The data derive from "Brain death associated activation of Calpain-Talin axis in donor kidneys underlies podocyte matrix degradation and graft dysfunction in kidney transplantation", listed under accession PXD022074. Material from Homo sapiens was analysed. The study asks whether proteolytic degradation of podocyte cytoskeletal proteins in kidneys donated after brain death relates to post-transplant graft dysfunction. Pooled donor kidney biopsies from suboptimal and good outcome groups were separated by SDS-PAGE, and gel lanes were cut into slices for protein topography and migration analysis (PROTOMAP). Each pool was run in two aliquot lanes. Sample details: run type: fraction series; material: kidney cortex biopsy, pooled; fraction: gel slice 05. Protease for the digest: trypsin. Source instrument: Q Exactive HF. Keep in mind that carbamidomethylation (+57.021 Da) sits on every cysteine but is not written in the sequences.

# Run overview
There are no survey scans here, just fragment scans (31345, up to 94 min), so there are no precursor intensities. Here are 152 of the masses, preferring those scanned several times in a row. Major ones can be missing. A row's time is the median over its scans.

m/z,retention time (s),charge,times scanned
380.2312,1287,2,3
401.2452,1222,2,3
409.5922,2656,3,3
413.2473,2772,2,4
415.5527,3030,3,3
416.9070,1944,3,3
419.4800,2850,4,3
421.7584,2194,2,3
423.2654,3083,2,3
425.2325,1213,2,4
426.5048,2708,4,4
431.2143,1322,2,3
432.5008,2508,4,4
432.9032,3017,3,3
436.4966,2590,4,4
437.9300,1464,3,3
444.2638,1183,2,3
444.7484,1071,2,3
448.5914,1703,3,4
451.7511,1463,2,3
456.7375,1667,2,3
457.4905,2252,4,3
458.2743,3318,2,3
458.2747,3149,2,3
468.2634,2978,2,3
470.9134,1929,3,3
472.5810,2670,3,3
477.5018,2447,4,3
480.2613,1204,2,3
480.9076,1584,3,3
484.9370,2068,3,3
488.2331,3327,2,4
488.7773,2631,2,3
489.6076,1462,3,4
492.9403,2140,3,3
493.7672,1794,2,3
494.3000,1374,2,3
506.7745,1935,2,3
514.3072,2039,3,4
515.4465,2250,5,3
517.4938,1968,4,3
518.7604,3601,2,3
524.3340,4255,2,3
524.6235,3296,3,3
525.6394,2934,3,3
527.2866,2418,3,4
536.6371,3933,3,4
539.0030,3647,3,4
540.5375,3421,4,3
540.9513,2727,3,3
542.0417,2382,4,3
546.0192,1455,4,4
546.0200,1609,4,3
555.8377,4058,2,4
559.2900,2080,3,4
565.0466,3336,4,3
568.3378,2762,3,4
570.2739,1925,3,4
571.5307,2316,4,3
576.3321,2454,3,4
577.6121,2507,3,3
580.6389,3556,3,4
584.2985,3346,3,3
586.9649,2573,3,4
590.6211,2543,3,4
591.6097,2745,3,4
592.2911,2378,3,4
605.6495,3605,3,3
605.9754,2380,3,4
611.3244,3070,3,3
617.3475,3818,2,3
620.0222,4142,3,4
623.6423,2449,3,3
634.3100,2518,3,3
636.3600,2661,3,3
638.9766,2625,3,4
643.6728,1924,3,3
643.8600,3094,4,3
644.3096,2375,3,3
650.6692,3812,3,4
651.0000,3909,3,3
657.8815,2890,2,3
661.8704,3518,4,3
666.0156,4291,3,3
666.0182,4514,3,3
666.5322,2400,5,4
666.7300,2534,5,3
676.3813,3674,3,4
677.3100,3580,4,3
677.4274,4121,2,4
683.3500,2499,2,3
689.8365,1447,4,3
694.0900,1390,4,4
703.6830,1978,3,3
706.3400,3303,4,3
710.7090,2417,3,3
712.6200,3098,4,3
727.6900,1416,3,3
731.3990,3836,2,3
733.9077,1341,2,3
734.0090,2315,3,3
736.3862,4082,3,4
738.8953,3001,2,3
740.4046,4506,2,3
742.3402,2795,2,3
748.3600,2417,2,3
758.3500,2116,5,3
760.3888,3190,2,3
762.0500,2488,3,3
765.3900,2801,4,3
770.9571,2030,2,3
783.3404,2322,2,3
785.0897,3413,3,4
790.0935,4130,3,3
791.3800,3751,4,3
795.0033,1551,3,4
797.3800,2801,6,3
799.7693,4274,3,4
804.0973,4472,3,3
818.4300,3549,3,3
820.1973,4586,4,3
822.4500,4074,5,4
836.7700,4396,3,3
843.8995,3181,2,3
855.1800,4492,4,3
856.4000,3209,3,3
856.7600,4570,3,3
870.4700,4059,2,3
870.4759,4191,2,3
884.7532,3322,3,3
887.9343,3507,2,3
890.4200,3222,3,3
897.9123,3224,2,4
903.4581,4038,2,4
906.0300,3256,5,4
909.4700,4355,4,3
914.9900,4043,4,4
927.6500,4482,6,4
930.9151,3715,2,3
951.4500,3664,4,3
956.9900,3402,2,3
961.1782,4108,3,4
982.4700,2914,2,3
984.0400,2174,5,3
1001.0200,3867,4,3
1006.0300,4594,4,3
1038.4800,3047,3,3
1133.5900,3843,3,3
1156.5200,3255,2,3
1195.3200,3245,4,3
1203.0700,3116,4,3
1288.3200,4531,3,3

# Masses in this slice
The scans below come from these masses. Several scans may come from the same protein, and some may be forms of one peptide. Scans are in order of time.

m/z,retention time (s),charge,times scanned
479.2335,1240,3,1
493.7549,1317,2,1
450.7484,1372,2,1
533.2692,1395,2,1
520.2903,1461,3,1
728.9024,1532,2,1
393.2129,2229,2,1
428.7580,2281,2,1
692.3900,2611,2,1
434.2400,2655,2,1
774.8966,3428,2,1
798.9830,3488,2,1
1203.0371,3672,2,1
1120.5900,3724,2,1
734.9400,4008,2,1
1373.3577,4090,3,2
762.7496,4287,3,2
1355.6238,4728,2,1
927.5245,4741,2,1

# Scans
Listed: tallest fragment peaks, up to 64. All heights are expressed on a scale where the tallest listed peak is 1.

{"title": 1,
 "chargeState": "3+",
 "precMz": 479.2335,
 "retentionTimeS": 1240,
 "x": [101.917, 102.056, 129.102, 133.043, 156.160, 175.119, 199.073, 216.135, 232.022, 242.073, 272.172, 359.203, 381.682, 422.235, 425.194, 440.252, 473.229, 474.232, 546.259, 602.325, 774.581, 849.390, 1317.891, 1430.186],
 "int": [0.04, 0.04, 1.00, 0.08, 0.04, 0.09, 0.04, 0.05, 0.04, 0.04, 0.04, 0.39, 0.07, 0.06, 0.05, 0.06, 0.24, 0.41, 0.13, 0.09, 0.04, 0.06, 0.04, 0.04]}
Candidates, best first:
1. ESKLESCKDSPR | secure
From: Myosin light chain kinase, smooth muscle (MYLK, Q15746)
Peak assignments: 102.056 -> a_1 | 133.043 -> imm. C(cam) | 175.119 -> y_1 | 199.073 -> b_2-H2O | 216.135 -> int SK | 272.172 -> y_2 | 359.203 -> y_3 | 381.682 -> y_6 2+ | 425.194 -> y_7 2+ | 440.252 -> b_4-H2O | 473.229 -> parent-H2O 3+ | 474.232 -> y_4 | 546.259 -> y_9 2+ | 602.325 -> y_5 | 849.390 -> y_7

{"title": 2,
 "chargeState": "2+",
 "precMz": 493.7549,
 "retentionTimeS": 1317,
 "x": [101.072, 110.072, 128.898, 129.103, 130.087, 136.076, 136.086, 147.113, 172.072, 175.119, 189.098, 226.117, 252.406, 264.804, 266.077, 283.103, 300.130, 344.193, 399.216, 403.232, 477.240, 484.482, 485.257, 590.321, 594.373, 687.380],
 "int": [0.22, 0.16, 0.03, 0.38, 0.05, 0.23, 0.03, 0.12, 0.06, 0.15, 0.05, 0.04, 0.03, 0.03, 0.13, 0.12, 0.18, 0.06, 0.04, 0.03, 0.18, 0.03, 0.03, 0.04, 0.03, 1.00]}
Candidates, best first:
1. NGQPITSGGR | secure
From: Myosin light chain kinase, smooth muscle (MYLK, Q15746)
Peak assignments: 101.072 -> imm. Q | 172.072 -> b_2 | 175.119 -> y_1 | 226.117 -> int QP | 283.103 -> b_3-NH3 | 300.130 -> b_3 | 344.193 -> y_7 2+ | 399.216 -> y_8-H2O 2+ | 477.240 -> y_5 | 590.321 -> y_6 | 687.380 -> y_7

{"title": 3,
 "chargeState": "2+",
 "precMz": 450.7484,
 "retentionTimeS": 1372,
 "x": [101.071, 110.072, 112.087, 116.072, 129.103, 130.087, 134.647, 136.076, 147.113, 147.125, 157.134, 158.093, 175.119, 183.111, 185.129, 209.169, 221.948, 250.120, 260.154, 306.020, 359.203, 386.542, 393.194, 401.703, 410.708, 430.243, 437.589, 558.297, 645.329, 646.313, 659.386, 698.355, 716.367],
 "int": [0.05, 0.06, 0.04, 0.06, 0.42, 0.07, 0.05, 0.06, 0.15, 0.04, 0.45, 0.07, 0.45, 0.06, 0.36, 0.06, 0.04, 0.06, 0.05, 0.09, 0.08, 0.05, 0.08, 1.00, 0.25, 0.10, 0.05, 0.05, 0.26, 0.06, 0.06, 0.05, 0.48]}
Candidates, best first:
1. ALASQAPSR | secure
From: SH3 and multiple ankyrin repeat domains protein 3 (SHANK3, Q9BYB0)
Peak assignments: 101.071 -> imm. Q | 112.087 -> imm. R-NH3 | 157.134 -> a_2 | 158.093 -> y_1-NH3 | 175.119 -> y_1 | 185.129 -> b_2 | 359.203 -> y_3 | 430.243 -> y_4 | 558.297 -> y_5 | 645.329 -> y_6 | 698.355 -> y_7-H2O | 716.367 -> y_7

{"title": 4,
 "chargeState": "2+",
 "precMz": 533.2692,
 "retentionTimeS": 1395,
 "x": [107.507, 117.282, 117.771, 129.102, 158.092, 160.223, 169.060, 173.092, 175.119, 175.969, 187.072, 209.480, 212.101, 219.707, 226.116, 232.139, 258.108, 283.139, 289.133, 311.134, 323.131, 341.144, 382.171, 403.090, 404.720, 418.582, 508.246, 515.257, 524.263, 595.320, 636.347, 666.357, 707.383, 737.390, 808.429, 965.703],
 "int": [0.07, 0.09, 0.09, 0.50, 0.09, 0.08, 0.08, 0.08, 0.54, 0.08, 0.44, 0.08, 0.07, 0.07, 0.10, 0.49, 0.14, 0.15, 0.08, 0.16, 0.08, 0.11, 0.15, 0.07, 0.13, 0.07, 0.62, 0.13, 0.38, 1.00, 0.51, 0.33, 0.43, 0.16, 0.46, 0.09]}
Candidates, best first:
1. EGATAKFEGR | secure
From: Myosin light chain kinase, smooth muscle (MYLK, Q15746)
Peak assignments: 158.092 -> y_1-NH3 | 169.060 -> b_2-H2O | 173.092 -> int AT | 175.119 -> y_1 | 187.072 -> b_2 | 232.139 -> y_2 | 258.108 -> b_3 | 341.144 -> b_4-H2O | 404.720 -> y_7 2+ | 508.246 -> y_4 | 524.263 -> parent-H2O 2+ | 636.347 -> y_5 | 707.383 -> y_6 | 808.429 -> y_7

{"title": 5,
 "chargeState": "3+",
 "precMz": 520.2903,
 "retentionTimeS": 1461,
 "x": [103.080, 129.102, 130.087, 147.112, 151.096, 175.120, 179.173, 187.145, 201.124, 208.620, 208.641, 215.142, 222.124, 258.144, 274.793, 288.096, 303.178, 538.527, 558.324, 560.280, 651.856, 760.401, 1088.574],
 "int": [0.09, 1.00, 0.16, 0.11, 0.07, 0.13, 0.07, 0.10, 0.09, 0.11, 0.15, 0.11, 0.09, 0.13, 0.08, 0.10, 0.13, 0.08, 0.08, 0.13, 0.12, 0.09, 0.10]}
Candidates, best first:
1. KQTLSLQAQREEK | probable
From: WASH complex subunit 2C (WASHC2C, Q9Y4E1)
Peak assignments: 129.102 -> y_1-H2O | 130.087 -> y_1-NH3 | 147.112 -> y_1 | 258.144 -> y_2-H2O | 558.324 -> b_5 | 651.856 -> y_11 2+ | 760.401 -> y_6 | 1088.574 -> y_9

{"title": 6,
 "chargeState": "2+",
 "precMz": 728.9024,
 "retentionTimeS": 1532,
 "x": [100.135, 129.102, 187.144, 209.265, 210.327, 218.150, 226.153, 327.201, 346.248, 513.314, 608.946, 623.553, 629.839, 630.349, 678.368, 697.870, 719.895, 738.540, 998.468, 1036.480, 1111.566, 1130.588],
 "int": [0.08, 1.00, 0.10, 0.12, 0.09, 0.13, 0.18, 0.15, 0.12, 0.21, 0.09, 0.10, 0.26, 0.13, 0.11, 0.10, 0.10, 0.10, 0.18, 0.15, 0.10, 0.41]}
Candidates, best first:
1. TPKGPSSVEDIKAK | probable
From: Nucleophosmin (NPM1, P06748)
Peak assignments: 129.102 -> y_1-H2O | 218.150 -> y_2 | 327.201 -> b_3 | 346.248 -> y_3 | 678.368 -> y_13 2+ | 719.895 -> parent-H2O 2+ | 998.468 -> b_10 | 1111.566 -> b_11 | 1130.588 -> y_11

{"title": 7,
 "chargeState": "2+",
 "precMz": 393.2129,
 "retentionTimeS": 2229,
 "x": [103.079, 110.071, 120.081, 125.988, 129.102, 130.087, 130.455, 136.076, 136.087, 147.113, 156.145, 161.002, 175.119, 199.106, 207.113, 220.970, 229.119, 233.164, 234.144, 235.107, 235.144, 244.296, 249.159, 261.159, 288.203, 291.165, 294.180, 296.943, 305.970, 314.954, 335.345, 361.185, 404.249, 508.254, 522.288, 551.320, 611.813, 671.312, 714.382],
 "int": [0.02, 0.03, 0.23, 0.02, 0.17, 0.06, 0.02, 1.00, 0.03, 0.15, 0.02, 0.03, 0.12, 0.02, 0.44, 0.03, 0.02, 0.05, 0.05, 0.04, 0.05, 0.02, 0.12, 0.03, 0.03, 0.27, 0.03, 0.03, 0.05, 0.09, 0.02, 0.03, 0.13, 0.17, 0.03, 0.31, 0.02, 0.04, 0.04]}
Candidates, best first:
1. AYFLGSK | secure
From: CD109 antigen (CD109, Q6YHK3)
Peak assignments: 120.081 -> imm. F | 129.102 -> y_1-H2O | 130.087 -> y_1-NH3 | 136.076 -> imm. Y | 147.113 -> y_1 | 207.113 -> a_2 | 233.164 -> int FL-CO | 234.144 -> y_2 | 235.107 -> b_2 | 261.159 -> int FL | 291.165 -> y_3 | 404.249 -> y_4 | 551.320 -> y_5 | 714.382 -> y_6

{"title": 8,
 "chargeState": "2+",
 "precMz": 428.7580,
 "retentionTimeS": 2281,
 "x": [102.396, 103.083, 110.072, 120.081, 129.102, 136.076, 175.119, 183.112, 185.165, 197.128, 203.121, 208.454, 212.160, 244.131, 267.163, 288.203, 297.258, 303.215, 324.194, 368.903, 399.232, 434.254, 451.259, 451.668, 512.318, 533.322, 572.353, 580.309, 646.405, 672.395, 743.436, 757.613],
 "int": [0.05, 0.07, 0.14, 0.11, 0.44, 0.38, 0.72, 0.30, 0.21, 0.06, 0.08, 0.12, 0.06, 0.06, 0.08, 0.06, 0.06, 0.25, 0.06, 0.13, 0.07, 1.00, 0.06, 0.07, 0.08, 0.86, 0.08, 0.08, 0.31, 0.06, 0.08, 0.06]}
Candidates, best first:
1. [Gln->pyro-Glu]-QVIVMKR | secure
From: NAD(P) transhydrogenase, mitochondrial (NNT, Q13423)
Peak assignments: 175.119 -> y_1 | 183.112 -> a_2 | 267.163 -> y_4 2+ | 303.215 -> y_2 | 324.194 -> b_3 | 434.254 -> y_3 | 533.322 -> y_4 | 646.405 -> y_5

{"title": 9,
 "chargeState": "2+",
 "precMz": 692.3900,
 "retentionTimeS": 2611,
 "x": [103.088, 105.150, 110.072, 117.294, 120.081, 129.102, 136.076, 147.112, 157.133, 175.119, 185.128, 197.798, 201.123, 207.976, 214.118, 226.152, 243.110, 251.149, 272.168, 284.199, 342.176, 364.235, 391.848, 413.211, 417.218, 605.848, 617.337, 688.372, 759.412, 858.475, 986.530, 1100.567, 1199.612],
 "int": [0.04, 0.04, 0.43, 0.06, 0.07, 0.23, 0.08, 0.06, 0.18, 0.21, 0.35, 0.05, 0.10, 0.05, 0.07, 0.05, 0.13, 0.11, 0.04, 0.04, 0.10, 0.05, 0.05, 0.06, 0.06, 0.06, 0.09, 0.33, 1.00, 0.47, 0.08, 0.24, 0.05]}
Candidates, best first:
1. ALVNQVAATVQNR | secure
From: Probable ATP-dependent RNA helicase DDX60 (DDX60, Q8IY21)
Peak assignments: 157.133 -> a_2 | 175.119 -> y_1 | 185.128 -> b_2 | 201.123 -> int TV | 214.118 -> int VN | 243.110 -> int NQ | 284.199 -> b_3 | 342.176 -> int VNQ | 413.211 -> int NQVA | 417.218 -> y_3 | 617.337 -> y_5 | 688.372 -> y_6 | 759.412 -> y_7 | 858.475 -> y_8 | 986.530 -> y_9 | 1100.567 -> y_10

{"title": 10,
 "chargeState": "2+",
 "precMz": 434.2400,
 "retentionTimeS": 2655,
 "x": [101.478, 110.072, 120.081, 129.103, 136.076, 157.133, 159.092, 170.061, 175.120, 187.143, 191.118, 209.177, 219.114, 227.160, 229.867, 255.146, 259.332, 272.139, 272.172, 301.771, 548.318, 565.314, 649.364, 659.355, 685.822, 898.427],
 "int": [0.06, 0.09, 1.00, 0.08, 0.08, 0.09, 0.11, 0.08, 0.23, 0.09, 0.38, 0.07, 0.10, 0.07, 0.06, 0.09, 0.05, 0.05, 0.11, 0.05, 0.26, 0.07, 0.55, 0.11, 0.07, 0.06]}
Candidates, best first:
1. AFTLYPR | secure
From: FYVE, RhoGEF and PH domain-containing protein 5 (FGD5, Q6ZNL6)
Peak assignments: 120.081 -> imm. F | 136.076 -> imm. Y | 175.120 -> y_1 | 191.118 -> a_2 | 219.114 -> b_2 | 255.146 -> y_2-NH3 | 272.172 -> y_2 | 548.318 -> y_4 | 649.364 -> y_5

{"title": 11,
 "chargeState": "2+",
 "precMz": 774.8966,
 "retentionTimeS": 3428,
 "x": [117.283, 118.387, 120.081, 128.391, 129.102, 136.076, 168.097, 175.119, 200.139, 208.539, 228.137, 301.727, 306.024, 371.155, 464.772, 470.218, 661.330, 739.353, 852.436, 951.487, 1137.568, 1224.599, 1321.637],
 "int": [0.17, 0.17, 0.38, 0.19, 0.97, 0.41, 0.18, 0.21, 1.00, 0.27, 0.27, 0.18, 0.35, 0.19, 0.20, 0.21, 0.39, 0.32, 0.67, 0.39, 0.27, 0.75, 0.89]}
Candidates, best first:
1. NLPSGEVLCGVFTR | probable
From: Probable ATP-dependent RNA helicase DDX60 (DDX60, Q8IY21)
Peak assignments: 120.081 -> imm. F | 175.119 -> y_1 | 200.139 -> a_2 | 371.155 -> int PSGE | 661.330 -> y_12 2+ | 739.353 -> y_6 | 852.436 -> y_7 | 1137.568 -> y_10 | 1224.599 -> y_11

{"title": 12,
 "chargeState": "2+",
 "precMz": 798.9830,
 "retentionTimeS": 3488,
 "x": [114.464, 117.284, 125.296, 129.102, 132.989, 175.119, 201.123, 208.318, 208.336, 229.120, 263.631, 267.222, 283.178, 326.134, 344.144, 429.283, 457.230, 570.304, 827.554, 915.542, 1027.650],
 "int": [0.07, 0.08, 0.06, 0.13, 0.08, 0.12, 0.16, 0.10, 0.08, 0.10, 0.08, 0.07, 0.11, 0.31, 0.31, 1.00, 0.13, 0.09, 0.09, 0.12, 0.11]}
Candidates, best first:
1. EVDILISTALIPGKK | probable
From: NAD(P) transhydrogenase, mitochondrial (NNT, Q13423)
Peak assignments: 129.102 -> y_1-H2O | 201.123 -> a_2 | 229.120 -> b_2 | 283.178 -> int PGK | 326.134 -> b_3-H2O | 344.144 -> b_3 | 429.283 -> y_4 | 457.230 -> b_4 | 570.304 -> b_5 | 1027.650 -> y_10

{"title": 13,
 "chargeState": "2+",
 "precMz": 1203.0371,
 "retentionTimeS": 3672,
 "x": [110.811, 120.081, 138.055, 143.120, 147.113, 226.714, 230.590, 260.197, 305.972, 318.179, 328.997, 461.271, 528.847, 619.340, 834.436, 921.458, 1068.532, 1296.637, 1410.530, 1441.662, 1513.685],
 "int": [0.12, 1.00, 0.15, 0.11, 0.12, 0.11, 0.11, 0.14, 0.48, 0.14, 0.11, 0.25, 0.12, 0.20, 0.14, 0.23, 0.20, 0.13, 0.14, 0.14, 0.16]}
Candidates, best first:
1. GLFSDEEDSEDLFSSQSASNLK | probable
From: WASH complex subunit 2C (WASHC2C, Q9Y4E1)
Peak assignments: 120.081 -> imm. F | 143.120 -> a_2 | 147.113 -> y_1 | 260.197 -> y_2 | 318.179 -> b_3 | 461.271 -> y_4 | 619.340 -> y_6 | 834.436 -> y_8 | 921.458 -> y_9 | 1068.532 -> y_10 | 1296.637 -> y_12

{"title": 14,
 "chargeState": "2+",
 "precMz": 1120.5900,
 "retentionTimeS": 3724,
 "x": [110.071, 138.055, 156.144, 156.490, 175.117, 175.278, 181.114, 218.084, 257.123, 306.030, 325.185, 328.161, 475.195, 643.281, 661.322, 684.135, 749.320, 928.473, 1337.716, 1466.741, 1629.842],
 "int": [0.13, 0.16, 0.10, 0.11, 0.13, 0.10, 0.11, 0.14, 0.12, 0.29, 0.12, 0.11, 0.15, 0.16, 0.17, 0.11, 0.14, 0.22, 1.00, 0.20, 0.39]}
Candidates, best first:
1. LGAGAAGLYEPGAALGPLPYPER | probable
From: SH3 and multiple ankyrin repeat domains protein 3 (SHANK3, Q9BYB0)
Peak assignments: 175.117 -> y_1 | 257.123 -> int GAGA | 661.322 -> y_5 | 928.473 -> y_8 | 1337.716 -> y_13 | 1466.741 -> b_17 | 1629.842 -> y_15

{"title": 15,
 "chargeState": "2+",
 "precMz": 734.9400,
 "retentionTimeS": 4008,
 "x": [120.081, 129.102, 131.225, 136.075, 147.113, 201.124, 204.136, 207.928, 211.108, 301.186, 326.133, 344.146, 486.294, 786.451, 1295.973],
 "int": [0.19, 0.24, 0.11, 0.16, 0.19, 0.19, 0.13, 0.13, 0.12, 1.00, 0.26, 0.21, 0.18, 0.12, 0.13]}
Candidates, best first:
1. EVDILISTALIPGK | probable
From: NAD(P) transhydrogenase, mitochondrial (NNT, Q13423)
Peak assignments: 129.102 -> y_1-H2O | 147.113 -> y_1 | 201.124 -> a_2 | 204.136 -> y_2 | 211.108 -> b_2-H2O | 301.186 -> y_3 | 326.133 -> b_3-H2O | 344.146 -> b_3

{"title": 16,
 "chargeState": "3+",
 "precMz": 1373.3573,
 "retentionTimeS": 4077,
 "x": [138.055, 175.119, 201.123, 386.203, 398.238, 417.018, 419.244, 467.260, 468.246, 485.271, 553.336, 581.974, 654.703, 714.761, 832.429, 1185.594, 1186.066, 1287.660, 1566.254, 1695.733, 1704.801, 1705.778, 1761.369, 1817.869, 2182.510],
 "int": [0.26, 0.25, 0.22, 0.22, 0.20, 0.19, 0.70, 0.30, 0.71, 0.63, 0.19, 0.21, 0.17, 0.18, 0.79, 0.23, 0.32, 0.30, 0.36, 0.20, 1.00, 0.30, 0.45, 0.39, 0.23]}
Candidates, best first:
1. SLANVILGGYGTTSTAGGKPMEISGTHTEINLDNAIDMIR | uncertain
From: NAD(P) transhydrogenase, mitochondrial (NNT, Q13423), if the peptide is right
Peak assignments: 175.119 -> y_1 | 201.123 -> b_2 | 386.203 -> b_4 | 398.238 -> int LANV | 419.244 -> y_3 | 467.260 -> b_5-H2O | 468.246 -> b_5-NH3 | 485.271 -> b_5 | 832.429 -> y_7 | 1287.660 -> y_11

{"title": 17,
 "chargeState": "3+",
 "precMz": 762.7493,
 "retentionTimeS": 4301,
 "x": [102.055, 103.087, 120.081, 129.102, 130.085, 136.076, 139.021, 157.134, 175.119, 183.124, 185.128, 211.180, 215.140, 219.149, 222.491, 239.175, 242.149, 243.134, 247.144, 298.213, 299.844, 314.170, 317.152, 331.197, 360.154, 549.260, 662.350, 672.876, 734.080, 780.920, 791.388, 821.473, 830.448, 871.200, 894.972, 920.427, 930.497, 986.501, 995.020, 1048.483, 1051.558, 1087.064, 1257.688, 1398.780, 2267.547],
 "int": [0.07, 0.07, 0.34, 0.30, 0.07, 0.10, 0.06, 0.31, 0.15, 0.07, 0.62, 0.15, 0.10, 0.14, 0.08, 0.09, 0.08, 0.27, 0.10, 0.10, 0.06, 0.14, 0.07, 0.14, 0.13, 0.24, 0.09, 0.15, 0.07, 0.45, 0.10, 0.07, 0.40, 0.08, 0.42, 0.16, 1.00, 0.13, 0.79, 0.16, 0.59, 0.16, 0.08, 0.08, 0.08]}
Candidates, best first:
1. LALEAEVSELRAELSSLQTAR | probable
From: Myosin-14 (MYH14, Q7Z406)
Peak assignments: 102.055 -> imm. E | 157.134 -> a_2 | 175.119 -> y_1 | 185.128 -> b_2 | 215.140 -> int LE-CO | 242.149 -> int LQ | 243.134 -> int LE | 298.213 -> b_3 | 314.170 -> int ALE | 672.876 -> y_12 2+ | 780.920 -> y_14 2+ | 830.448 -> y_15 2+ | 894.972 -> y_16 2+ | 930.497 -> y_17 2+ | 986.501 -> y_18-NH3 2+ | 995.020 -> y_18 2+ | 1051.558 -> y_19 2+ | 1087.064 -> y_20 2+

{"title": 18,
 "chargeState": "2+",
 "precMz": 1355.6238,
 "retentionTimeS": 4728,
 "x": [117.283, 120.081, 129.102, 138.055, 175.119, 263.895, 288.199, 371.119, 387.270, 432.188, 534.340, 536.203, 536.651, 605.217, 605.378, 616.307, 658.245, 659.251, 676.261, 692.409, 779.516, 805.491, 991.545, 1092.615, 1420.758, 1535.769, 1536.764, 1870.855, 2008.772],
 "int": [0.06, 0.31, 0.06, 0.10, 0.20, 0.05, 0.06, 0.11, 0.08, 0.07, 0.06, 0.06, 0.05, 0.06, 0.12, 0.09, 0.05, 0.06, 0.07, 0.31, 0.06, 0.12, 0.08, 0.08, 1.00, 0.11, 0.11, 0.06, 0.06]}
Candidates, best first:
1. EDGSFSAFGNYDPSGSTWLSAFVLR | probable
From: CD109 antigen (CD109, Q6YHK3)
Peak assignments: 120.081 -> imm. F | 175.119 -> y_1 | 288.199 -> y_2 | 371.119 -> b_4-H2O | 387.270 -> y_3 | 432.188 -> int GSTW | 534.340 -> y_4 | 536.203 -> b_5 | 605.217 -> b_6-H2O | 605.378 -> y_5 | 676.261 -> b_7-H2O | 692.409 -> y_6 | 805.491 -> y_7 | 1092.615 -> y_9 | 1420.758 -> y_13 | 1535.769 -> y_14 | 1536.764 -> y_14 iso1

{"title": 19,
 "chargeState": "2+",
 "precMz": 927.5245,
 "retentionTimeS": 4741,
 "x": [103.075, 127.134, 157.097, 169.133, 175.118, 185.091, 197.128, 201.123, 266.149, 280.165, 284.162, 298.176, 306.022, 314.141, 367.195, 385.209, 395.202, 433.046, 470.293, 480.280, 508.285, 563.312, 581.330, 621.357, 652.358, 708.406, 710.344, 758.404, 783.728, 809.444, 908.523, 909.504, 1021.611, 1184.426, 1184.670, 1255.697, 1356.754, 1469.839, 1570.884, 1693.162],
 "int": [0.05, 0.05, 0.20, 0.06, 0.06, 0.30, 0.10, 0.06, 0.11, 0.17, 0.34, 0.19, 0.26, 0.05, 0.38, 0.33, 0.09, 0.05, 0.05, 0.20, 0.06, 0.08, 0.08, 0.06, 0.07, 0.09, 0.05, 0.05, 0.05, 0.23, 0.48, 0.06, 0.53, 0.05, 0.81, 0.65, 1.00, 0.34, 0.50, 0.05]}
Candidates, best first:
1. SPVTLTAYIVTSLLGYR | secure
From: CD109 antigen (CD109, Q6YHK3)
Peak assignments: 157.097 -> a_2 | 169.133 -> int PV-CO | 175.118 -> y_1 | 185.091 -> b_2 | 197.128 -> int PV | 201.123 -> int VT | 266.149 -> b_3-H2O | 280.165 -> int PVT-H2O | 284.162 -> b_3 | 298.176 -> int PVT | 367.195 -> b_4-H2O | 385.209 -> b_4 | 395.202 -> y_3 | 480.280 -> b_5-H2O | 508.285 -> y_4 | 581.330 -> b_6-H2O | 652.358 -> b_7-H2O | 708.406 -> y_6 | 809.444 -> y_7 | 908.523 -> y_8 | 1021.611 -> y_9 | 1184.670 -> y_10 | 1255.697 -> y_11 | 1356.754 -> y_12 | 1469.839 -> y_13 | 1570.884 -> y_14

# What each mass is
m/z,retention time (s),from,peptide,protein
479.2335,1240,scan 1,ESKLESCKDSPR,MYLK
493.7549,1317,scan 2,NGQPITSGGR,MYLK
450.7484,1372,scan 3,ALASQAPSR,SHANK3
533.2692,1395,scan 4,EGATAKFEGR,MYLK
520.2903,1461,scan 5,KQTLSLQAQREEK,WASHC2C
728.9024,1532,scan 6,TPKGPSSVEDIKAK,NPM1
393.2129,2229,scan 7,AYFLGSK,CD109
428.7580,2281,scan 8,[Gln->pyro-Glu]-QVIVMKR,NNT
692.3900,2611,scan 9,ALVNQVAATVQNR,DDX60
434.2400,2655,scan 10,AFTLYPR,FGD5
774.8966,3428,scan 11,NLPSGEVLCGVFTR,DDX60
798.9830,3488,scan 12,EVDILISTALIPGKK,NNT
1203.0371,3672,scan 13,GLFSDEEDSEDLFSSQSASNLK,WASHC2C
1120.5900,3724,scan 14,LGAGAAGLYEPGAALGPLPYPER,SHANK3
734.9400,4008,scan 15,EVDILISTALIPGK,NNT
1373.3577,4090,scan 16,SLANVILGGYGTTSTAGGKPMEISGTHTEINLDNAIDMIR (uncertain),"NNT, if the peptide is right"
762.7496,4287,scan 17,LALEAEVSELRAELSSLQTAR,MYH14
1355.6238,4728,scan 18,EDGSFSAFGNYDPSGSTWLSAFVLR,CD109
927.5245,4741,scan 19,SPVTLTAYIVTSLLGYR,CD109

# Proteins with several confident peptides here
- Scans 1, 2 and 4: 3 peptides of Myosin light chain kinase, smooth muscle (MYLK, Q15746). These scans cover residues 46-55, 69-78 and 319-330 of its 1914 residues.
- Scans 3 and 14: 2 peptides of SH3 and multiple ankyrin repeat domains protein 3 (SHANK3, Q9BYB0). These scans cover residues 938-960 and 1193-1201 of its 1806 residues.
- Scans 5 and 13: 2 peptides of WASH complex subunit 2C (WASHC2C, Q9Y4E1). These scans cover residues 536-557 and 590-602 of its 1341 residues.
- Scans 7, 18 and 19: 3 peptides of CD109 antigen (CD109, Q6YHK3). These scans cover residues 445-451, 970-994 and 1044-1060 of its 1445 residues.
- Scans 8, 12 and 15: 3 peptides of NAD(P) transhydrogenase, mitochondrial (NNT, Q13423). These scans cover residues 310-324 and 1037-1043 of its 1086 residues. Scan 16 may belong here too.
- Scans 9 and 11: 2 peptides of Probable ATP-dependent RNA helicase DDX60 (DDX60, Q8IY21). These scans cover residues 819-831 and 835-848 of its 1712 residues.